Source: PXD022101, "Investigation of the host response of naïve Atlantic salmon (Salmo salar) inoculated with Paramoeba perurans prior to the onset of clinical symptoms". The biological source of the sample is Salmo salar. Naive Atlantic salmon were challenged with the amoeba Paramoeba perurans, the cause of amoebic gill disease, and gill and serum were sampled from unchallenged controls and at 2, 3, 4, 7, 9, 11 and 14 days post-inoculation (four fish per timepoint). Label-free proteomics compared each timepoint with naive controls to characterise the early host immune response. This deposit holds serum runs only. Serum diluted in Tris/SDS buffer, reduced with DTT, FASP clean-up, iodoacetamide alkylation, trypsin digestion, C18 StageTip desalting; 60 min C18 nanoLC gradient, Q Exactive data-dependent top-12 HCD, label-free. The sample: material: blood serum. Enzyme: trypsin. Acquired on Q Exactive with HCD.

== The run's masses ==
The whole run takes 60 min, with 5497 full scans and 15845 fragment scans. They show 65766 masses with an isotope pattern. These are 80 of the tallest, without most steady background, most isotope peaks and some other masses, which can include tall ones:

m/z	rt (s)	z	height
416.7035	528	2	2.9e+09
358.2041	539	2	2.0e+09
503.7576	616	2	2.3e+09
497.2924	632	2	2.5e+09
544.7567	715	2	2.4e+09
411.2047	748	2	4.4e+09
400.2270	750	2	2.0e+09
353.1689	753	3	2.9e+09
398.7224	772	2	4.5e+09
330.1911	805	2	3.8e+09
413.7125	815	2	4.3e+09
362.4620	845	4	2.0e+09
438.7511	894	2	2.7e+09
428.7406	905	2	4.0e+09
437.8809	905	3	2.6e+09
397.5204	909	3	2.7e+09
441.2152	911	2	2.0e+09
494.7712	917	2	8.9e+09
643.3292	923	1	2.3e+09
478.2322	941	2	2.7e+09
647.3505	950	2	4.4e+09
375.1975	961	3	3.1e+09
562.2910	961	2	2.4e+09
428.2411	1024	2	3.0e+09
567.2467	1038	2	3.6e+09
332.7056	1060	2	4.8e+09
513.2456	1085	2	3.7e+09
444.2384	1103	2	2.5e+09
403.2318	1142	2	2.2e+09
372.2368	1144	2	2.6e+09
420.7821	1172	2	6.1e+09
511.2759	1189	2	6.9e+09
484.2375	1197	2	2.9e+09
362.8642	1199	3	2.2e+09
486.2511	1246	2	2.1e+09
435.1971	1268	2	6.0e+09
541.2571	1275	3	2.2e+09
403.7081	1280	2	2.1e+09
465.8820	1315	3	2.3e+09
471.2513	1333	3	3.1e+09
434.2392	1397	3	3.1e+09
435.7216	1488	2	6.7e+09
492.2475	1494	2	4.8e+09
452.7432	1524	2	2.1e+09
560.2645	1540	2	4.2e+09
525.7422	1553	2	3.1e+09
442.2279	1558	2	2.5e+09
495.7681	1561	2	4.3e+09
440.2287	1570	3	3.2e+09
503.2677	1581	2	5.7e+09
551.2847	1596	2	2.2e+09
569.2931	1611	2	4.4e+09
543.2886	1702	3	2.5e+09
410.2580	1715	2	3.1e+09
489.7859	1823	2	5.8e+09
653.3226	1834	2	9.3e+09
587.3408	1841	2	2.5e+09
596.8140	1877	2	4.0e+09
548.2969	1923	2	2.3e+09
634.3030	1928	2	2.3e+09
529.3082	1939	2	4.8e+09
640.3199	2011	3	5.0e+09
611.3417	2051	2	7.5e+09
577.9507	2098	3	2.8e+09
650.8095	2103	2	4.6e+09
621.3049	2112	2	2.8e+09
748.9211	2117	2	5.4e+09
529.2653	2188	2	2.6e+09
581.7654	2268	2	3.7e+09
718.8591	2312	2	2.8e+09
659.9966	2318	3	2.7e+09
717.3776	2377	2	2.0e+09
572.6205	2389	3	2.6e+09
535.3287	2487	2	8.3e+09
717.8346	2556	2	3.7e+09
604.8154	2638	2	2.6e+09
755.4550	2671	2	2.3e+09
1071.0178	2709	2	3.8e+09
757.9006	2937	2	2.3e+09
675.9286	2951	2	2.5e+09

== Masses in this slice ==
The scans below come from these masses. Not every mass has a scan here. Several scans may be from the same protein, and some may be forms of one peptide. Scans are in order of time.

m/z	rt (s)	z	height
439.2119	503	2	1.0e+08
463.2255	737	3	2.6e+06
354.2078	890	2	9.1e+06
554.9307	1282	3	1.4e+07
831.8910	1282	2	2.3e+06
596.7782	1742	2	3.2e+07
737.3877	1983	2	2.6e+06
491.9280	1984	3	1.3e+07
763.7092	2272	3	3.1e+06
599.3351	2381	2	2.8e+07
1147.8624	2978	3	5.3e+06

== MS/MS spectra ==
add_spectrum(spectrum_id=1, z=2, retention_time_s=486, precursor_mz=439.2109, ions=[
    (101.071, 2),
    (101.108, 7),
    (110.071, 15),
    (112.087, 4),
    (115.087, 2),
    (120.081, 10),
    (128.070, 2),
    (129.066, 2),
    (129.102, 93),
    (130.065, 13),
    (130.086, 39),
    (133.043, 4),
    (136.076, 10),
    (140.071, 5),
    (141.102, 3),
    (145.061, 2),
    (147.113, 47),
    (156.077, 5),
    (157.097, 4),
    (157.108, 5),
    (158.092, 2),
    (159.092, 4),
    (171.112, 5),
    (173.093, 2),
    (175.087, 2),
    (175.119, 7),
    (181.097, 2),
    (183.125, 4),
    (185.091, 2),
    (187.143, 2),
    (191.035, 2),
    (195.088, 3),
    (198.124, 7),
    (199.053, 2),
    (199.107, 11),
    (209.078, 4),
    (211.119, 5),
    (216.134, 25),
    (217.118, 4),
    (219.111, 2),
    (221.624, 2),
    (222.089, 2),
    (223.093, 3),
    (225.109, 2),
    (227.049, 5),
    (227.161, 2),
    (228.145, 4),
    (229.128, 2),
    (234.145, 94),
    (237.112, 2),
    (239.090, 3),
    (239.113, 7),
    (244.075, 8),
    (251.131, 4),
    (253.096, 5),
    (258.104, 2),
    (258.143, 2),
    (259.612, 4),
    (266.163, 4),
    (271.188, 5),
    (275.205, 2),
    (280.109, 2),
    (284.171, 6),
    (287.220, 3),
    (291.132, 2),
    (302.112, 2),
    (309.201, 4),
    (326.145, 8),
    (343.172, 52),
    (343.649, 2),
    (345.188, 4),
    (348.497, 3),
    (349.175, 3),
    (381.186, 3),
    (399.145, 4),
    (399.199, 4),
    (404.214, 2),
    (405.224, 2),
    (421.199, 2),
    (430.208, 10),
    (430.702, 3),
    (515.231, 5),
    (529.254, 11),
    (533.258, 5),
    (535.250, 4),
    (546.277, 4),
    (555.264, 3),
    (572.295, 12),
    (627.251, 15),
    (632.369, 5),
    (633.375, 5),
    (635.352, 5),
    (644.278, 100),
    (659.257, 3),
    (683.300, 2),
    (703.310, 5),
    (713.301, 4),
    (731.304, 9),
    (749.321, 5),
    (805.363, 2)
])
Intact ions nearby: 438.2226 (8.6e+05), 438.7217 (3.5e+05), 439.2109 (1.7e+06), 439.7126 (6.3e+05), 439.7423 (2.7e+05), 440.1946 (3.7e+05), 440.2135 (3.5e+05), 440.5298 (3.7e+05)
Leading candidate: RADWDSK (confidence 0.99)
Fragment annotation: 101.11 (imm. K); 112.09 (imm. R-NH3); 129.10 (y1-H2O); 130.09 (y1-NH3); 147.11 (y1); 159.09 (imm. W); 211.12 (b2-NH3); 216.13 (y2-H2O); 217.12 (y2-NH3); 228.15 (b2); 234.15 (y2); 259.61 (y4-NH3²⁺); 302.11 (internal DW); 326.15 (b3-NH3); 343.17 (b3); 349.18 (y3); 430.21 (precursor-H2O²⁺); 430.70 (precursor-NH3²⁺); 529.25 (b4); 535.25 (y4); 627.25 (b5-NH3); 644.28 (b5); 703.31 (y6-H2O); 713.30 (b6-H2O); 731.30 (b6)

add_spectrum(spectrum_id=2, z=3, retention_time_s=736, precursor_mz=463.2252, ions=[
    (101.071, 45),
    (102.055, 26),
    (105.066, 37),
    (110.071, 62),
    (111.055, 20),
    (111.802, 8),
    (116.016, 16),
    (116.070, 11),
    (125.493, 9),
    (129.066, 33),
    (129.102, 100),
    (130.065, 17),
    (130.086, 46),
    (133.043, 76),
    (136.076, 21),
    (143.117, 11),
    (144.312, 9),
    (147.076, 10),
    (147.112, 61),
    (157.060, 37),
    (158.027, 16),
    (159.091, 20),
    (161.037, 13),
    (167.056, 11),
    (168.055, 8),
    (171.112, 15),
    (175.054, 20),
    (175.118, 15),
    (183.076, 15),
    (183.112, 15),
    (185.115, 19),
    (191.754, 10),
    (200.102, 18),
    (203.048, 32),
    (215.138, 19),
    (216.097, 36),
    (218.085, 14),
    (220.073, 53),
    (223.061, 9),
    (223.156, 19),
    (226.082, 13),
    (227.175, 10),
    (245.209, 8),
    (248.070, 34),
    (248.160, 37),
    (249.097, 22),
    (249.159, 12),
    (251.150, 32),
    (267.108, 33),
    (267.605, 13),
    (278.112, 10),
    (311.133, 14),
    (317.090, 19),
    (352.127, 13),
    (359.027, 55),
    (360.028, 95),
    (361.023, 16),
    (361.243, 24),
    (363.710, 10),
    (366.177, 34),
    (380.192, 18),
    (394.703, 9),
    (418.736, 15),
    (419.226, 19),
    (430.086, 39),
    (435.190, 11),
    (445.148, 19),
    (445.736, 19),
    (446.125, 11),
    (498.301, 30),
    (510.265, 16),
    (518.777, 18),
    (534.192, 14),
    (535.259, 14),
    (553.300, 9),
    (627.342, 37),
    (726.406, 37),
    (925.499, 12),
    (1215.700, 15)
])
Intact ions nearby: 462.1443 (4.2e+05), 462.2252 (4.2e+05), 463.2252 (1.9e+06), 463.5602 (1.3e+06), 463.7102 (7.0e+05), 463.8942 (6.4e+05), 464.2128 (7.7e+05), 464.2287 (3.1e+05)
Leading candidate: C(+57.02)SSQAQVEHITK (confidence 0.99)
Fragment annotation: 101.07 (imm. Q); 102.06 (imm. E); 110.07 (imm. H); 116.07 (y2-NH3²⁺); 129.10 (y1-H2O); 130.09 (y1-NH3); 133.04 (a1); 147.11 (y1); 220.07 (a2); 248.07 (b2); 248.16 (y2); 317.09 (b3-H2O); 361.24 (y3); 363.71 (y6²⁺); 366.18 (internal VEH); 380.19 (internal EHI); 418.74 (y7-H2O²⁺); 419.23 (y7-NH3²⁺); 445.15 (b4-H2O); 446.13 (b4-NH3); 498.30 (y4); 518.78 (y9-NH3²⁺); 534.19 (b5); 627.34 (y5); 726.41 (y6); 925.50 (y8)

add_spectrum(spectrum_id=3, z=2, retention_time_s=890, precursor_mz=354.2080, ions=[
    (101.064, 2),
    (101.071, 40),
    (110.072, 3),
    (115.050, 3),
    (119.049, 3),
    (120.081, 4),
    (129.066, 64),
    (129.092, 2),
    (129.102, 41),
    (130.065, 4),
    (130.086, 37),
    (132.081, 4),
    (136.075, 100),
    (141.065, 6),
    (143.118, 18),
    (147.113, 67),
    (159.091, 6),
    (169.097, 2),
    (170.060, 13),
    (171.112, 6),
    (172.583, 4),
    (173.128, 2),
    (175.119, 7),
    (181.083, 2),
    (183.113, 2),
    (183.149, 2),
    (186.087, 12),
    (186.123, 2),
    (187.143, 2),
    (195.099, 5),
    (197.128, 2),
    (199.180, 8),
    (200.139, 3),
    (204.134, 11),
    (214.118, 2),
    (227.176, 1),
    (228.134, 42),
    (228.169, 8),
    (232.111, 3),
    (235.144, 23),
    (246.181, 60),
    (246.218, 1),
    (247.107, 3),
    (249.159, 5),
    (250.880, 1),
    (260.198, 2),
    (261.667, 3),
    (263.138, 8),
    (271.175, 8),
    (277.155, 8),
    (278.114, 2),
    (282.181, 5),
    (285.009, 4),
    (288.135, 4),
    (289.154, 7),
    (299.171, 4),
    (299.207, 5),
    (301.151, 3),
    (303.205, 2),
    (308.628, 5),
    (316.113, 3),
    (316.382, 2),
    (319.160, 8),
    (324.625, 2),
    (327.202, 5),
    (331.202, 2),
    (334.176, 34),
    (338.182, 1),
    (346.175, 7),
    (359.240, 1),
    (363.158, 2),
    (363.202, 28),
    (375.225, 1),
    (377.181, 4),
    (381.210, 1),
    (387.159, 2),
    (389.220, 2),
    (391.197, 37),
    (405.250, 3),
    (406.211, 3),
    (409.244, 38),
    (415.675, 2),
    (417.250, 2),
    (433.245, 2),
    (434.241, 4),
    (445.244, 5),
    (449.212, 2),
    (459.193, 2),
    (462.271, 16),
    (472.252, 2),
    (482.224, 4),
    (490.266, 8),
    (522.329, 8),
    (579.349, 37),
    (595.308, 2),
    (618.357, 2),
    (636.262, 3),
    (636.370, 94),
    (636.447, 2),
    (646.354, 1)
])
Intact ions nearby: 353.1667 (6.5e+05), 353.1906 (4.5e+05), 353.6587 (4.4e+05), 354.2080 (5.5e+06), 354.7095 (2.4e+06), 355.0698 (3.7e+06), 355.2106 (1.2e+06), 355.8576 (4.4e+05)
Leading candidate: AGGLYVK (confidence 0.99)
Fragment annotation: 101.07 (a2); 115.05 (internal GG); 129.07 (b2); 129.10 (y1-H2O); 130.09 (y1-NH3); 136.08 (imm. Y); 143.12 (internal GL-CO); 147.11 (y1); 171.11 (internal GL); 186.09 (b3); 228.13 (internal GGL); 228.17 (y2-H2O); 235.14 (internal YV-CO); 246.18 (y2); 249.16 (internal LY-CO); 261.67 (y4²⁺); 263.14 (internal YV); 271.18 (a4); 277.16 (internal LY); 299.17 (b4); 334.18 (internal GLY); 391.20 (internal GGLY); 409.24 (y3); 433.25 (internal GLYV); 522.33 (y4); 579.35 (y5); 636.37 (y6)

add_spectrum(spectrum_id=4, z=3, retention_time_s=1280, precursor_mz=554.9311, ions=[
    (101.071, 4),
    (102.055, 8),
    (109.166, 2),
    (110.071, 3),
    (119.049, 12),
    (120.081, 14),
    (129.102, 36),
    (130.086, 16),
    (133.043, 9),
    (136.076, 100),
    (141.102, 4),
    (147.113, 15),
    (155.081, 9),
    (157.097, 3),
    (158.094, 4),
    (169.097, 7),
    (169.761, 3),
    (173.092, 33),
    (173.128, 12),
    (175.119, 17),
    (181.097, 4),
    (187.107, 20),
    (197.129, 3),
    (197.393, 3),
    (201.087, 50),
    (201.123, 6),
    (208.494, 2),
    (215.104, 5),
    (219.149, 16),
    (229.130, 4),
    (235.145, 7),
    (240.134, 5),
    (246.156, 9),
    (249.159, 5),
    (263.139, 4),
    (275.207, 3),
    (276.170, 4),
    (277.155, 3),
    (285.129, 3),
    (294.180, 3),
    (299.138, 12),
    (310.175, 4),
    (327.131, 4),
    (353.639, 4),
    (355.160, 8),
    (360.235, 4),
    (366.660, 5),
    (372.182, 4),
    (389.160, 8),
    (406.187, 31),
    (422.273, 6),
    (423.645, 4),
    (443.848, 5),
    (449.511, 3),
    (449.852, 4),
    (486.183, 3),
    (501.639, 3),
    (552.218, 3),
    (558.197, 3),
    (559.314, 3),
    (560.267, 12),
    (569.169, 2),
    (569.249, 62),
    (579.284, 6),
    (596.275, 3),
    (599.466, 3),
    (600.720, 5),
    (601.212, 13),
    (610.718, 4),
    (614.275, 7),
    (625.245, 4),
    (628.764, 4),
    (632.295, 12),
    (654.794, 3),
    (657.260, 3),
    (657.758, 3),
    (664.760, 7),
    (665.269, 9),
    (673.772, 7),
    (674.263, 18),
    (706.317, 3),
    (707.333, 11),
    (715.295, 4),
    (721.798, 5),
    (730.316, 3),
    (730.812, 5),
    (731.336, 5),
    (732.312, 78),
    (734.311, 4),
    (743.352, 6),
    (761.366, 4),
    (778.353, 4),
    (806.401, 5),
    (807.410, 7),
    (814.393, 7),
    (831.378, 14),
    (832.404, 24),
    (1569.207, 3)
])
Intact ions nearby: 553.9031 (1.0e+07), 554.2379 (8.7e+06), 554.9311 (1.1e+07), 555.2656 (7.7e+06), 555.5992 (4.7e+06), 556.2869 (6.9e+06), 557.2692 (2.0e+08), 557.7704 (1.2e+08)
Leading candidate: SLKTEDSAVYYC(+57.02)AR (confidence 0.99)
Fragment annotation: 102.06 (imm. E); 133.04 (imm. C(cam)); 136.08 (imm. Y); 158.09 (y1-NH3); 173.13 (a2); 175.12 (y1); 201.12 (b2); 229.13 (y2-NH3); 235.15 (internal VY-CO); 246.16 (y2); 263.14 (internal VY); 285.13 (y4²⁺); 299.14 (internal YY-CO); 327.13 (internal YY); 366.66 (y5²⁺); 372.18 (b7-H2O²⁺); 389.16 (y3-NH3); 406.19 (y3); 552.22 (y4-NH3); 558.20 (internal YYC(+57.02)A); 569.25 (y4); 732.31 (y5); 743.35 (b7-H2O); 761.37 (b7); 814.39 (b8-H2O); 831.38 (y6); 832.40 (b8)

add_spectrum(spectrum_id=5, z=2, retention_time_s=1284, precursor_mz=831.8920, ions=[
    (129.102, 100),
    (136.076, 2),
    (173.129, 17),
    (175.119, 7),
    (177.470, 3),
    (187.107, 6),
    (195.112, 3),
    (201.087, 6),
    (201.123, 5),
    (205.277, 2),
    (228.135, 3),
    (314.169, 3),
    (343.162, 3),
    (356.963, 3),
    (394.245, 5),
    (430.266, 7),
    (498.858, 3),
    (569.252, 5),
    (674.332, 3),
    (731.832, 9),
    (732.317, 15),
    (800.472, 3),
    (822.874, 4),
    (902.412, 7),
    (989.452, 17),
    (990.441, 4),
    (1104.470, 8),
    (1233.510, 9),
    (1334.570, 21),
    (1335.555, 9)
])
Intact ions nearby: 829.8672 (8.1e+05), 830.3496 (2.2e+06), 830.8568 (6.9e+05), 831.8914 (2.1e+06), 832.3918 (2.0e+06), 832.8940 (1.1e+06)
The same neutral mass as scan 4, at another charge and at about the same time. The peaks in common include that scan's b2, y1, y4 and y5.
Leading candidate: SLKTEDSAVYYC(+57.02)AR (confidence 0.99)
Fragment annotation: 136.08 (imm. Y); 173.13 (a2); 175.12 (y1); 201.12 (b2); 430.27 (b4); 569.25 (y4); 674.33 (b6); 731.83 (y12²⁺); 732.32 (y5); 822.87 (precursor-H2O²⁺); 902.41 (y7); 989.45 (y8); 1104.47 (y9); 1233.51 (y10); 1334.57 (y11)

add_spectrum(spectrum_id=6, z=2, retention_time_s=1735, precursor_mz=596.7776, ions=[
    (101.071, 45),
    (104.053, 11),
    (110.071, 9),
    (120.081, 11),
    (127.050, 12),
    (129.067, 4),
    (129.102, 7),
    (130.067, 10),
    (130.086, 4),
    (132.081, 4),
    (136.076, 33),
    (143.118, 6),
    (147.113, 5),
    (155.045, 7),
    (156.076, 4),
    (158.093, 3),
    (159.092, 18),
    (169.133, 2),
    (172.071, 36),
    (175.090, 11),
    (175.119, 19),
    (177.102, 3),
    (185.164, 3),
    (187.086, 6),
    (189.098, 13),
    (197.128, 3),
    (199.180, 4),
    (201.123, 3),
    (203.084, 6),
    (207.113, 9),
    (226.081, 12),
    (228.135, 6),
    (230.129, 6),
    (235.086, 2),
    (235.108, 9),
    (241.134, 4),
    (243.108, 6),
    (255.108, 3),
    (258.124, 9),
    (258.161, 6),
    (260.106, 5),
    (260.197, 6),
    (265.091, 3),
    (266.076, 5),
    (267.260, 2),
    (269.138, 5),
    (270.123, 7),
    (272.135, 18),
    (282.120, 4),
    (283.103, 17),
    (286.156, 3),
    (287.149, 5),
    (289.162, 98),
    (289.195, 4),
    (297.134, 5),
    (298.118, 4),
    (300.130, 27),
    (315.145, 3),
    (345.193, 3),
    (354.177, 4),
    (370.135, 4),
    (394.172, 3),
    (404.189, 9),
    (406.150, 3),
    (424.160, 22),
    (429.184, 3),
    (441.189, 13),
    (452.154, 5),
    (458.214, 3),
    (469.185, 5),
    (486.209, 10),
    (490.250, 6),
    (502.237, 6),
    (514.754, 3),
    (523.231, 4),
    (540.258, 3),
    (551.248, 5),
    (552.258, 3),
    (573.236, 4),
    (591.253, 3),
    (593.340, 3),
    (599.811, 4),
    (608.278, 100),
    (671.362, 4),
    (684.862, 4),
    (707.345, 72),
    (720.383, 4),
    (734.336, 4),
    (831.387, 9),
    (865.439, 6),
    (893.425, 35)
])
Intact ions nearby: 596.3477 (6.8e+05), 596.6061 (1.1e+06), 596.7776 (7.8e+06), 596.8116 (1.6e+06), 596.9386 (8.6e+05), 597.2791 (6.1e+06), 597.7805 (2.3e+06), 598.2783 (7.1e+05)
Leading candidate: GNQWVGFDNR (confidence 0.99)
Fragment annotation: 101.07 (imm. Q); 120.08 (imm. F); 155.05 (b2-NH3); 158.09 (y1-NH3); 159.09 (imm. W); 172.07 (b2); 175.12 (y1); 243.11 (internal NQ); 258.16 (internal WV-CO); 272.14 (a3); 282.12 (b3-H2O); 283.10 (b3-NH3); 286.16 (internal WV); 287.15 (internal QW-CO); 289.16 (y2); 300.13 (b3); 315.15 (internal QW); 354.18 (y6²⁺); 404.19 (y3); 458.21 (a4); 469.19 (b4-NH3); 486.21 (b4); 502.24 (y8-H2O²⁺); 591.25 (y5-NH3); 608.28 (y5); 707.35 (y6); 893.43 (y7)

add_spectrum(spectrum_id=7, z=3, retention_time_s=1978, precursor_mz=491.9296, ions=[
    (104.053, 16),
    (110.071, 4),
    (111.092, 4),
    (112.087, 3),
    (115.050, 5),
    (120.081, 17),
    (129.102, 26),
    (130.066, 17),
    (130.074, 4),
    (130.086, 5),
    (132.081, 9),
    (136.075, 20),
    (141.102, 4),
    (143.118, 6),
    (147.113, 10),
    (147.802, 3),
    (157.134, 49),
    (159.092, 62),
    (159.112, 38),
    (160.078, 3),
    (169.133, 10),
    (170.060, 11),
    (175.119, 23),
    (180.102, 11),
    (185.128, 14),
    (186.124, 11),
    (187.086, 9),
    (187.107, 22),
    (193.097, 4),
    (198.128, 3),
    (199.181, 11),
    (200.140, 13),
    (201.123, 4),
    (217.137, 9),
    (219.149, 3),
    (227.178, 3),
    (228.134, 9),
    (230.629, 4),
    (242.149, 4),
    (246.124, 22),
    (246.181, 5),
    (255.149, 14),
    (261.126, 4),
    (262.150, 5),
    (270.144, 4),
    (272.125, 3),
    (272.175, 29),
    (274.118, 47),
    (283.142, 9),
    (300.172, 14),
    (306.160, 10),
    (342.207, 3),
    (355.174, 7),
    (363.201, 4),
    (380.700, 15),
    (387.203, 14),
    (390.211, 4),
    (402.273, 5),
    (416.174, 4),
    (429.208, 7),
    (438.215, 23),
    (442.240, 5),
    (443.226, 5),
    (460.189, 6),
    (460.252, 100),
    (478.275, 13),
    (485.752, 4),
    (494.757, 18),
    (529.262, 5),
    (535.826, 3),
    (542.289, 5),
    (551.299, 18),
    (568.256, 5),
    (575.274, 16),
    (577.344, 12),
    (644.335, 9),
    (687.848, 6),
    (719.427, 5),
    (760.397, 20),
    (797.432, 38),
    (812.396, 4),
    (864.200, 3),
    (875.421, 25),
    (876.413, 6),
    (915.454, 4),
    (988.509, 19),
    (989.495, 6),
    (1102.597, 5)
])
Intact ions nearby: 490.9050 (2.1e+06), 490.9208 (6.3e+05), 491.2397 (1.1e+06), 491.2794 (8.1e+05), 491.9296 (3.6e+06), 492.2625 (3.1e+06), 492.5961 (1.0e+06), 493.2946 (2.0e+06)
Leading candidate: VSWLLDGKDPTSR (confidence 0.99)
Fragment annotation: 112.09 (imm. R-NH3); 159.09 (imm. W); 159.11 (a2); 175.12 (y1); 186.12 (internal GK); 187.11 (b2); 230.63 (y4²⁺); 246.12 (internal SW-CO); 262.15 (y2); 272.18 (internal WL-CO); 274.12 (internal SW); 300.17 (internal WL); 355.17 (b3-H2O); 363.20 (y3); 380.70 (y7²⁺); 387.20 (internal SWL); 429.21 (y8-H2O²⁺); 438.22 (y8²⁺); 442.24 (y4-H2O); 443.23 (y4-NH3); 460.25 (y4); 485.75 (y9-H2O²⁺); 494.76 (y9²⁺); 542.29 (y10-H2O²⁺); 551.30 (y10²⁺); 575.27 (y5); 644.34 (y11²⁺); 687.85 (y12²⁺); 760.40 (y7); 875.42 (y8); 988.51 (y9)

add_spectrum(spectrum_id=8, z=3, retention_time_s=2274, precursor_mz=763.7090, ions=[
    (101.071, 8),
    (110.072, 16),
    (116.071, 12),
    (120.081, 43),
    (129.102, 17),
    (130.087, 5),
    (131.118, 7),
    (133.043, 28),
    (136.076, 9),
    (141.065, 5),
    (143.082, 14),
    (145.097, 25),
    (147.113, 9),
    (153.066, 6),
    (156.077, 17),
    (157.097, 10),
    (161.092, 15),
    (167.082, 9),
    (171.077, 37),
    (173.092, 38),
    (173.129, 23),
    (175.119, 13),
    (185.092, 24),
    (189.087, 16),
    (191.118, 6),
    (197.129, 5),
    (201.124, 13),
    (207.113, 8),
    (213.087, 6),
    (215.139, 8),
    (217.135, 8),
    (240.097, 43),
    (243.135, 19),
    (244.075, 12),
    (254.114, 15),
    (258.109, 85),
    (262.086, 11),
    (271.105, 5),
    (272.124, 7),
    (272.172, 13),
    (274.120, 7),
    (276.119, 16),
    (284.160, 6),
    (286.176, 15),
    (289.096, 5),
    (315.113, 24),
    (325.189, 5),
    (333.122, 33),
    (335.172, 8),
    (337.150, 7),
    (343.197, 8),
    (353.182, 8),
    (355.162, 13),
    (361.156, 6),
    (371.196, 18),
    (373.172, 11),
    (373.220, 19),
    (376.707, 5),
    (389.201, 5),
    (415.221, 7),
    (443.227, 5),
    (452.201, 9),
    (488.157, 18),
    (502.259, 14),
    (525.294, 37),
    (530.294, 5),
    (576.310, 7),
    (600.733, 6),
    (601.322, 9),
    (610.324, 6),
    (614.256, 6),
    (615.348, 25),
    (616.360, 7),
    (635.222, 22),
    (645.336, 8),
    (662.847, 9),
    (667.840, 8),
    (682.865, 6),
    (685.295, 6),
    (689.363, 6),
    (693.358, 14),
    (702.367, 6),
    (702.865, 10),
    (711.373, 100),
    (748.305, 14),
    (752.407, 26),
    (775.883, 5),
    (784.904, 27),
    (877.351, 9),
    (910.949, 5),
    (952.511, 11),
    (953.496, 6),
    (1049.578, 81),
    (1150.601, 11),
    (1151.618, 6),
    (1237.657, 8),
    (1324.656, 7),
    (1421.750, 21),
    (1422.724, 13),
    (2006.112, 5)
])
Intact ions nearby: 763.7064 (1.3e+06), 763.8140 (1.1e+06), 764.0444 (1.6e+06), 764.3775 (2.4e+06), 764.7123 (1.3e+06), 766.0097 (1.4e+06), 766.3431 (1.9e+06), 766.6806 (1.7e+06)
Leading candidate: STSLC(+57.02)TAFPSSTPSIHLETPR (confidence 0.50); alternatively STSLC(+57.02)TAFPSSTPSLHLETPR (confidence 0.50)
These differ only by I and L, which have the same mass.
Fragment annotation, taking the likeliest candidate: 110.07 (imm. H); 120.08 (imm. F); 133.04 (imm. C(cam)); 145.10 (internal TA-CO); 157.10 (internal PS-CO); 161.09 (a2); 167.08 (internal PS-H2O); 171.08 (b2-H2O); 173.09 (internal TA); 173.13 (internal SL-CO); 175.12 (y1); 185.09 (internal PS); 189.09 (b2); 201.12 (internal SL); 215.14 (internal LE-CO); 243.14 (internal LE); 244.08 (internal C(+57.02)T-H2O); 254.11 (internal PSS-H2O); 258.11 (b3-H2O); 262.09 (internal C(+57.02)T); 272.12 (internal PSS); 272.17 (y2); 274.12 (internal LC(+57.02)); 276.12 (b3); 315.11 (internal C(+57.02)TA-H2O); 333.12 (internal C(+57.02)TA); 361.16 (internal SLC(+57.02)); 371.20 (b4-H2O); 373.17 (internal PSST); 373.22 (y3); 376.71 (y6²⁺); 389.20 (b4); 502.26 (y4); 525.29 (y9²⁺); 610.32 (y11-H2O²⁺); 615.35 (y5); 662.85 (y12²⁺); 702.37 (y13-H2O²⁺); 702.87 (y13-NH3²⁺); 711.37 (y13²⁺); 752.41 (y6); 784.90 (y14²⁺); 1049.58 (y9); 1237.66 (y11); 1421.75 (y13)

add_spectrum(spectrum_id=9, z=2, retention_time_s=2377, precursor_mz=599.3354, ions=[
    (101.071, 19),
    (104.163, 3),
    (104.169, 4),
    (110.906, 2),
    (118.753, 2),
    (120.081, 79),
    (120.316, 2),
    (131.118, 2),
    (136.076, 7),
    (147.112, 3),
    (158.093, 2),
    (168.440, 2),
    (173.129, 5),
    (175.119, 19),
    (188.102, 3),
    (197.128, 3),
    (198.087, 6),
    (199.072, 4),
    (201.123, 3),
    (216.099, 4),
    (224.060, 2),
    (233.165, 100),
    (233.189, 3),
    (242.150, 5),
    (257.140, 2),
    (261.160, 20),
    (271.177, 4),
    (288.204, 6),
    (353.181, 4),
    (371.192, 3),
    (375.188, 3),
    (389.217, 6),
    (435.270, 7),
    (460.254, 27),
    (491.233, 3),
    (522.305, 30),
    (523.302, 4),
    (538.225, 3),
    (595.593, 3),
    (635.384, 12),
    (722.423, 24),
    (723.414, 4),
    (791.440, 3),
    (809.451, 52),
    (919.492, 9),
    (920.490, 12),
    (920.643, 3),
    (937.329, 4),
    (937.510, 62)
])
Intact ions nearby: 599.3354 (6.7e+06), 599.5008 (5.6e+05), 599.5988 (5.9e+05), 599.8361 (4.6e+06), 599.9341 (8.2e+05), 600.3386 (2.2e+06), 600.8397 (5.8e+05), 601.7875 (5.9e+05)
Leading candidate: FIQSSISFLR (confidence 0.99)
Fragment annotation: 101.07 (imm. Q); 120.08 (imm. F); 158.09 (y1-NH3); 173.13 (internal SI-CO); 175.12 (y1); 188.10 (internal QS-CO); 198.09 (internal QS-H2O); 201.12 (internal SI); 216.10 (internal QS); 233.17 (a2); 242.15 (internal IQ); 261.16 (b2); 271.18 (y2-NH3); 288.20 (y2); 375.19 (internal SSIS); 389.22 (b3); 435.27 (y3); 460.25 (y8-H2O²⁺); 522.31 (y4); 635.38 (y5); 722.42 (y6); 791.44 (y7-H2O); 809.45 (y7); 919.49 (y8-H2O); 920.49 (y8-NH3); 937.51 (y8)

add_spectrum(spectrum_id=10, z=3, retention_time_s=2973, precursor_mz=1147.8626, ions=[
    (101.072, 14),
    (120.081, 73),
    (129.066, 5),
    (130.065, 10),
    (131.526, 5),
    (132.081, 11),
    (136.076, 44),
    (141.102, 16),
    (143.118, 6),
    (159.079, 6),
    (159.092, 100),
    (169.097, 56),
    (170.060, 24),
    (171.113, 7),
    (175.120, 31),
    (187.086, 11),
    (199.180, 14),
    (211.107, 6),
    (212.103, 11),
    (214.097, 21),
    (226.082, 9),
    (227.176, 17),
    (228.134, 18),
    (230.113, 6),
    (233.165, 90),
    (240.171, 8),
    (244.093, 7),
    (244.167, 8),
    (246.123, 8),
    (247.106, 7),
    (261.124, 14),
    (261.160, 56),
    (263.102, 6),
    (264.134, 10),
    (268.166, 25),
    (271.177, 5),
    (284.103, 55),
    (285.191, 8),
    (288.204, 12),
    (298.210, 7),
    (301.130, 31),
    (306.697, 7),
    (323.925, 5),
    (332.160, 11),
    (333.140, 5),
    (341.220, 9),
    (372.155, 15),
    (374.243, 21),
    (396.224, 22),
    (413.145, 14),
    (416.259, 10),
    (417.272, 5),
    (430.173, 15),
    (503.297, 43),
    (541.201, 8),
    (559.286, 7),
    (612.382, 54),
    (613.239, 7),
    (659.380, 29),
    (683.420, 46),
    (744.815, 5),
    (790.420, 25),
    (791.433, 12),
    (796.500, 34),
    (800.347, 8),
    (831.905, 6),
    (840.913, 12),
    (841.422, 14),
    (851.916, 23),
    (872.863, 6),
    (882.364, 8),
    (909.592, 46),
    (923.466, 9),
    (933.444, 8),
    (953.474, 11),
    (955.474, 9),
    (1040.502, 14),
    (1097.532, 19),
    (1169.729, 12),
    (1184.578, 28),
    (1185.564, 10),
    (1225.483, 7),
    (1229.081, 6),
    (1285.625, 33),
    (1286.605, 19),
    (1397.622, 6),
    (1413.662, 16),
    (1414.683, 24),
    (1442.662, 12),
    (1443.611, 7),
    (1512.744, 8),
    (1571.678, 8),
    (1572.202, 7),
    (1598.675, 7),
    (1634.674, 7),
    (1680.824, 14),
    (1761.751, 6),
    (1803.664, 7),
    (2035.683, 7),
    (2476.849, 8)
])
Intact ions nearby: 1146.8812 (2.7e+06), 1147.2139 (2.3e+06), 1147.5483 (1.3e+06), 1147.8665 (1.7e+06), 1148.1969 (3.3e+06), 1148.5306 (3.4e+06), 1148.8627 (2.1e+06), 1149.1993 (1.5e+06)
Leading candidate: WNEQGGNSLTDFVQYPAVQTSGSYMGVSQLR, carrying a sodium ion in place of a proton (+21.982 Da) at an undetermined site (confidence 0.90)
Fragment annotation: 101.07 (imm. Q); 120.08 (imm. F); 136.08 (imm. Y); 159.09 (imm. W); 175.12 (y1); 268.17 (internal PAV); 271.18 (y2-NH3); 284.10 (b2-NH3); 288.20 (y2); 301.13 (b2); 332.16 (internal YPA); 333.14 (internal TSGS); 396.22 (internal PAVQ); 413.15 (b3-NH3); 416.26 (y3); 430.17 (b3); 503.30 (y4); 541.20 (b4-NH3); 659.38 (y6); 790.42 (y7); 831.91 (y16-H2O²⁺); 840.91 (y16²⁺); 841.42 (y16²⁺+i); 953.47 (y8); 1040.50 (y9); 1097.53 (y10); 1184.58 (y11); 1285.63 (y12); 1413.66 (y13); 1442.66 (y27²⁺); 1512.74 (y14); 1598.68 (b14); 1680.82 (y16); 1761.75 (b15)

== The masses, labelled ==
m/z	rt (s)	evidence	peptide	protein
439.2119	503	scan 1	RADWDSK	LOW QUALITY PROTEIN: uncharacterized protein (A0ABM3EK03)
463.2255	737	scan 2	C(+57.02)SSQAQVEHITK	LOW QUALITY PROTEIN: uncharacterized protein (A0ABM3EK03)
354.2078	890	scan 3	AGGLYVK	chitinase (A0A1S3N6L1)
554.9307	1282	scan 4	SLKTEDSAVYYC(+57.02)AR	LOW QUALITY PROTEIN: uncharacterized protein (A0ABM3EK03)
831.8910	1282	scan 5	SLKTEDSAVYYC(+57.02)AR	LOW QUALITY PROTEIN: uncharacterized protein (A0ABM3EK03)
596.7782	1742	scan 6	GNQWVGFDNR	chitinase (A0A1S3N6L1)
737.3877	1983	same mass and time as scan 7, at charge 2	VSWLLDGKDPTSR	LOW QUALITY PROTEIN: uncharacterized protein (A0ABM3EK03)
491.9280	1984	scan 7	VSWLLDGKDPTSR	LOW QUALITY PROTEIN: uncharacterized protein (A0ABM3EK03)
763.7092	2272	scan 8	STSLC(+57.02)TAFPSSTPSIHLETPR (I or L uncertain)	LOW QUALITY PROTEIN: uncharacterized protein (A0ABM3EK03)
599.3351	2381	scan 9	FIQSSISFLR	chitinase (A0A1S3N6L1)
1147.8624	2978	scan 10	WNEQGGNSLTDFVQYPAVQTSGSYMGVSQLR plus a sodium ion in place of a proton (+21.982 Da), site not determined	LOW QUALITY PROTEIN: uncharacterized protein (A0ABM3EK03)

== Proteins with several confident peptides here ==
- Scans 1, 2, 4, 5, 7, 8 and 10: 6 peptides of LOW QUALITY PROTEIN: uncharacterized protein (LOC106601675, A0ABM3EK03). These scans cover residues 99-112, 174-204, 207-213, 644-664, 688-700 and 2260-2271 of its 2529 residues.
- Scans 3, 6 and 9: 3 peptides of chitinase (LOC106577510, A0A1S3N6L1). These scans cover residues 119-128, 328-337 and 429-435 of its 471 residues.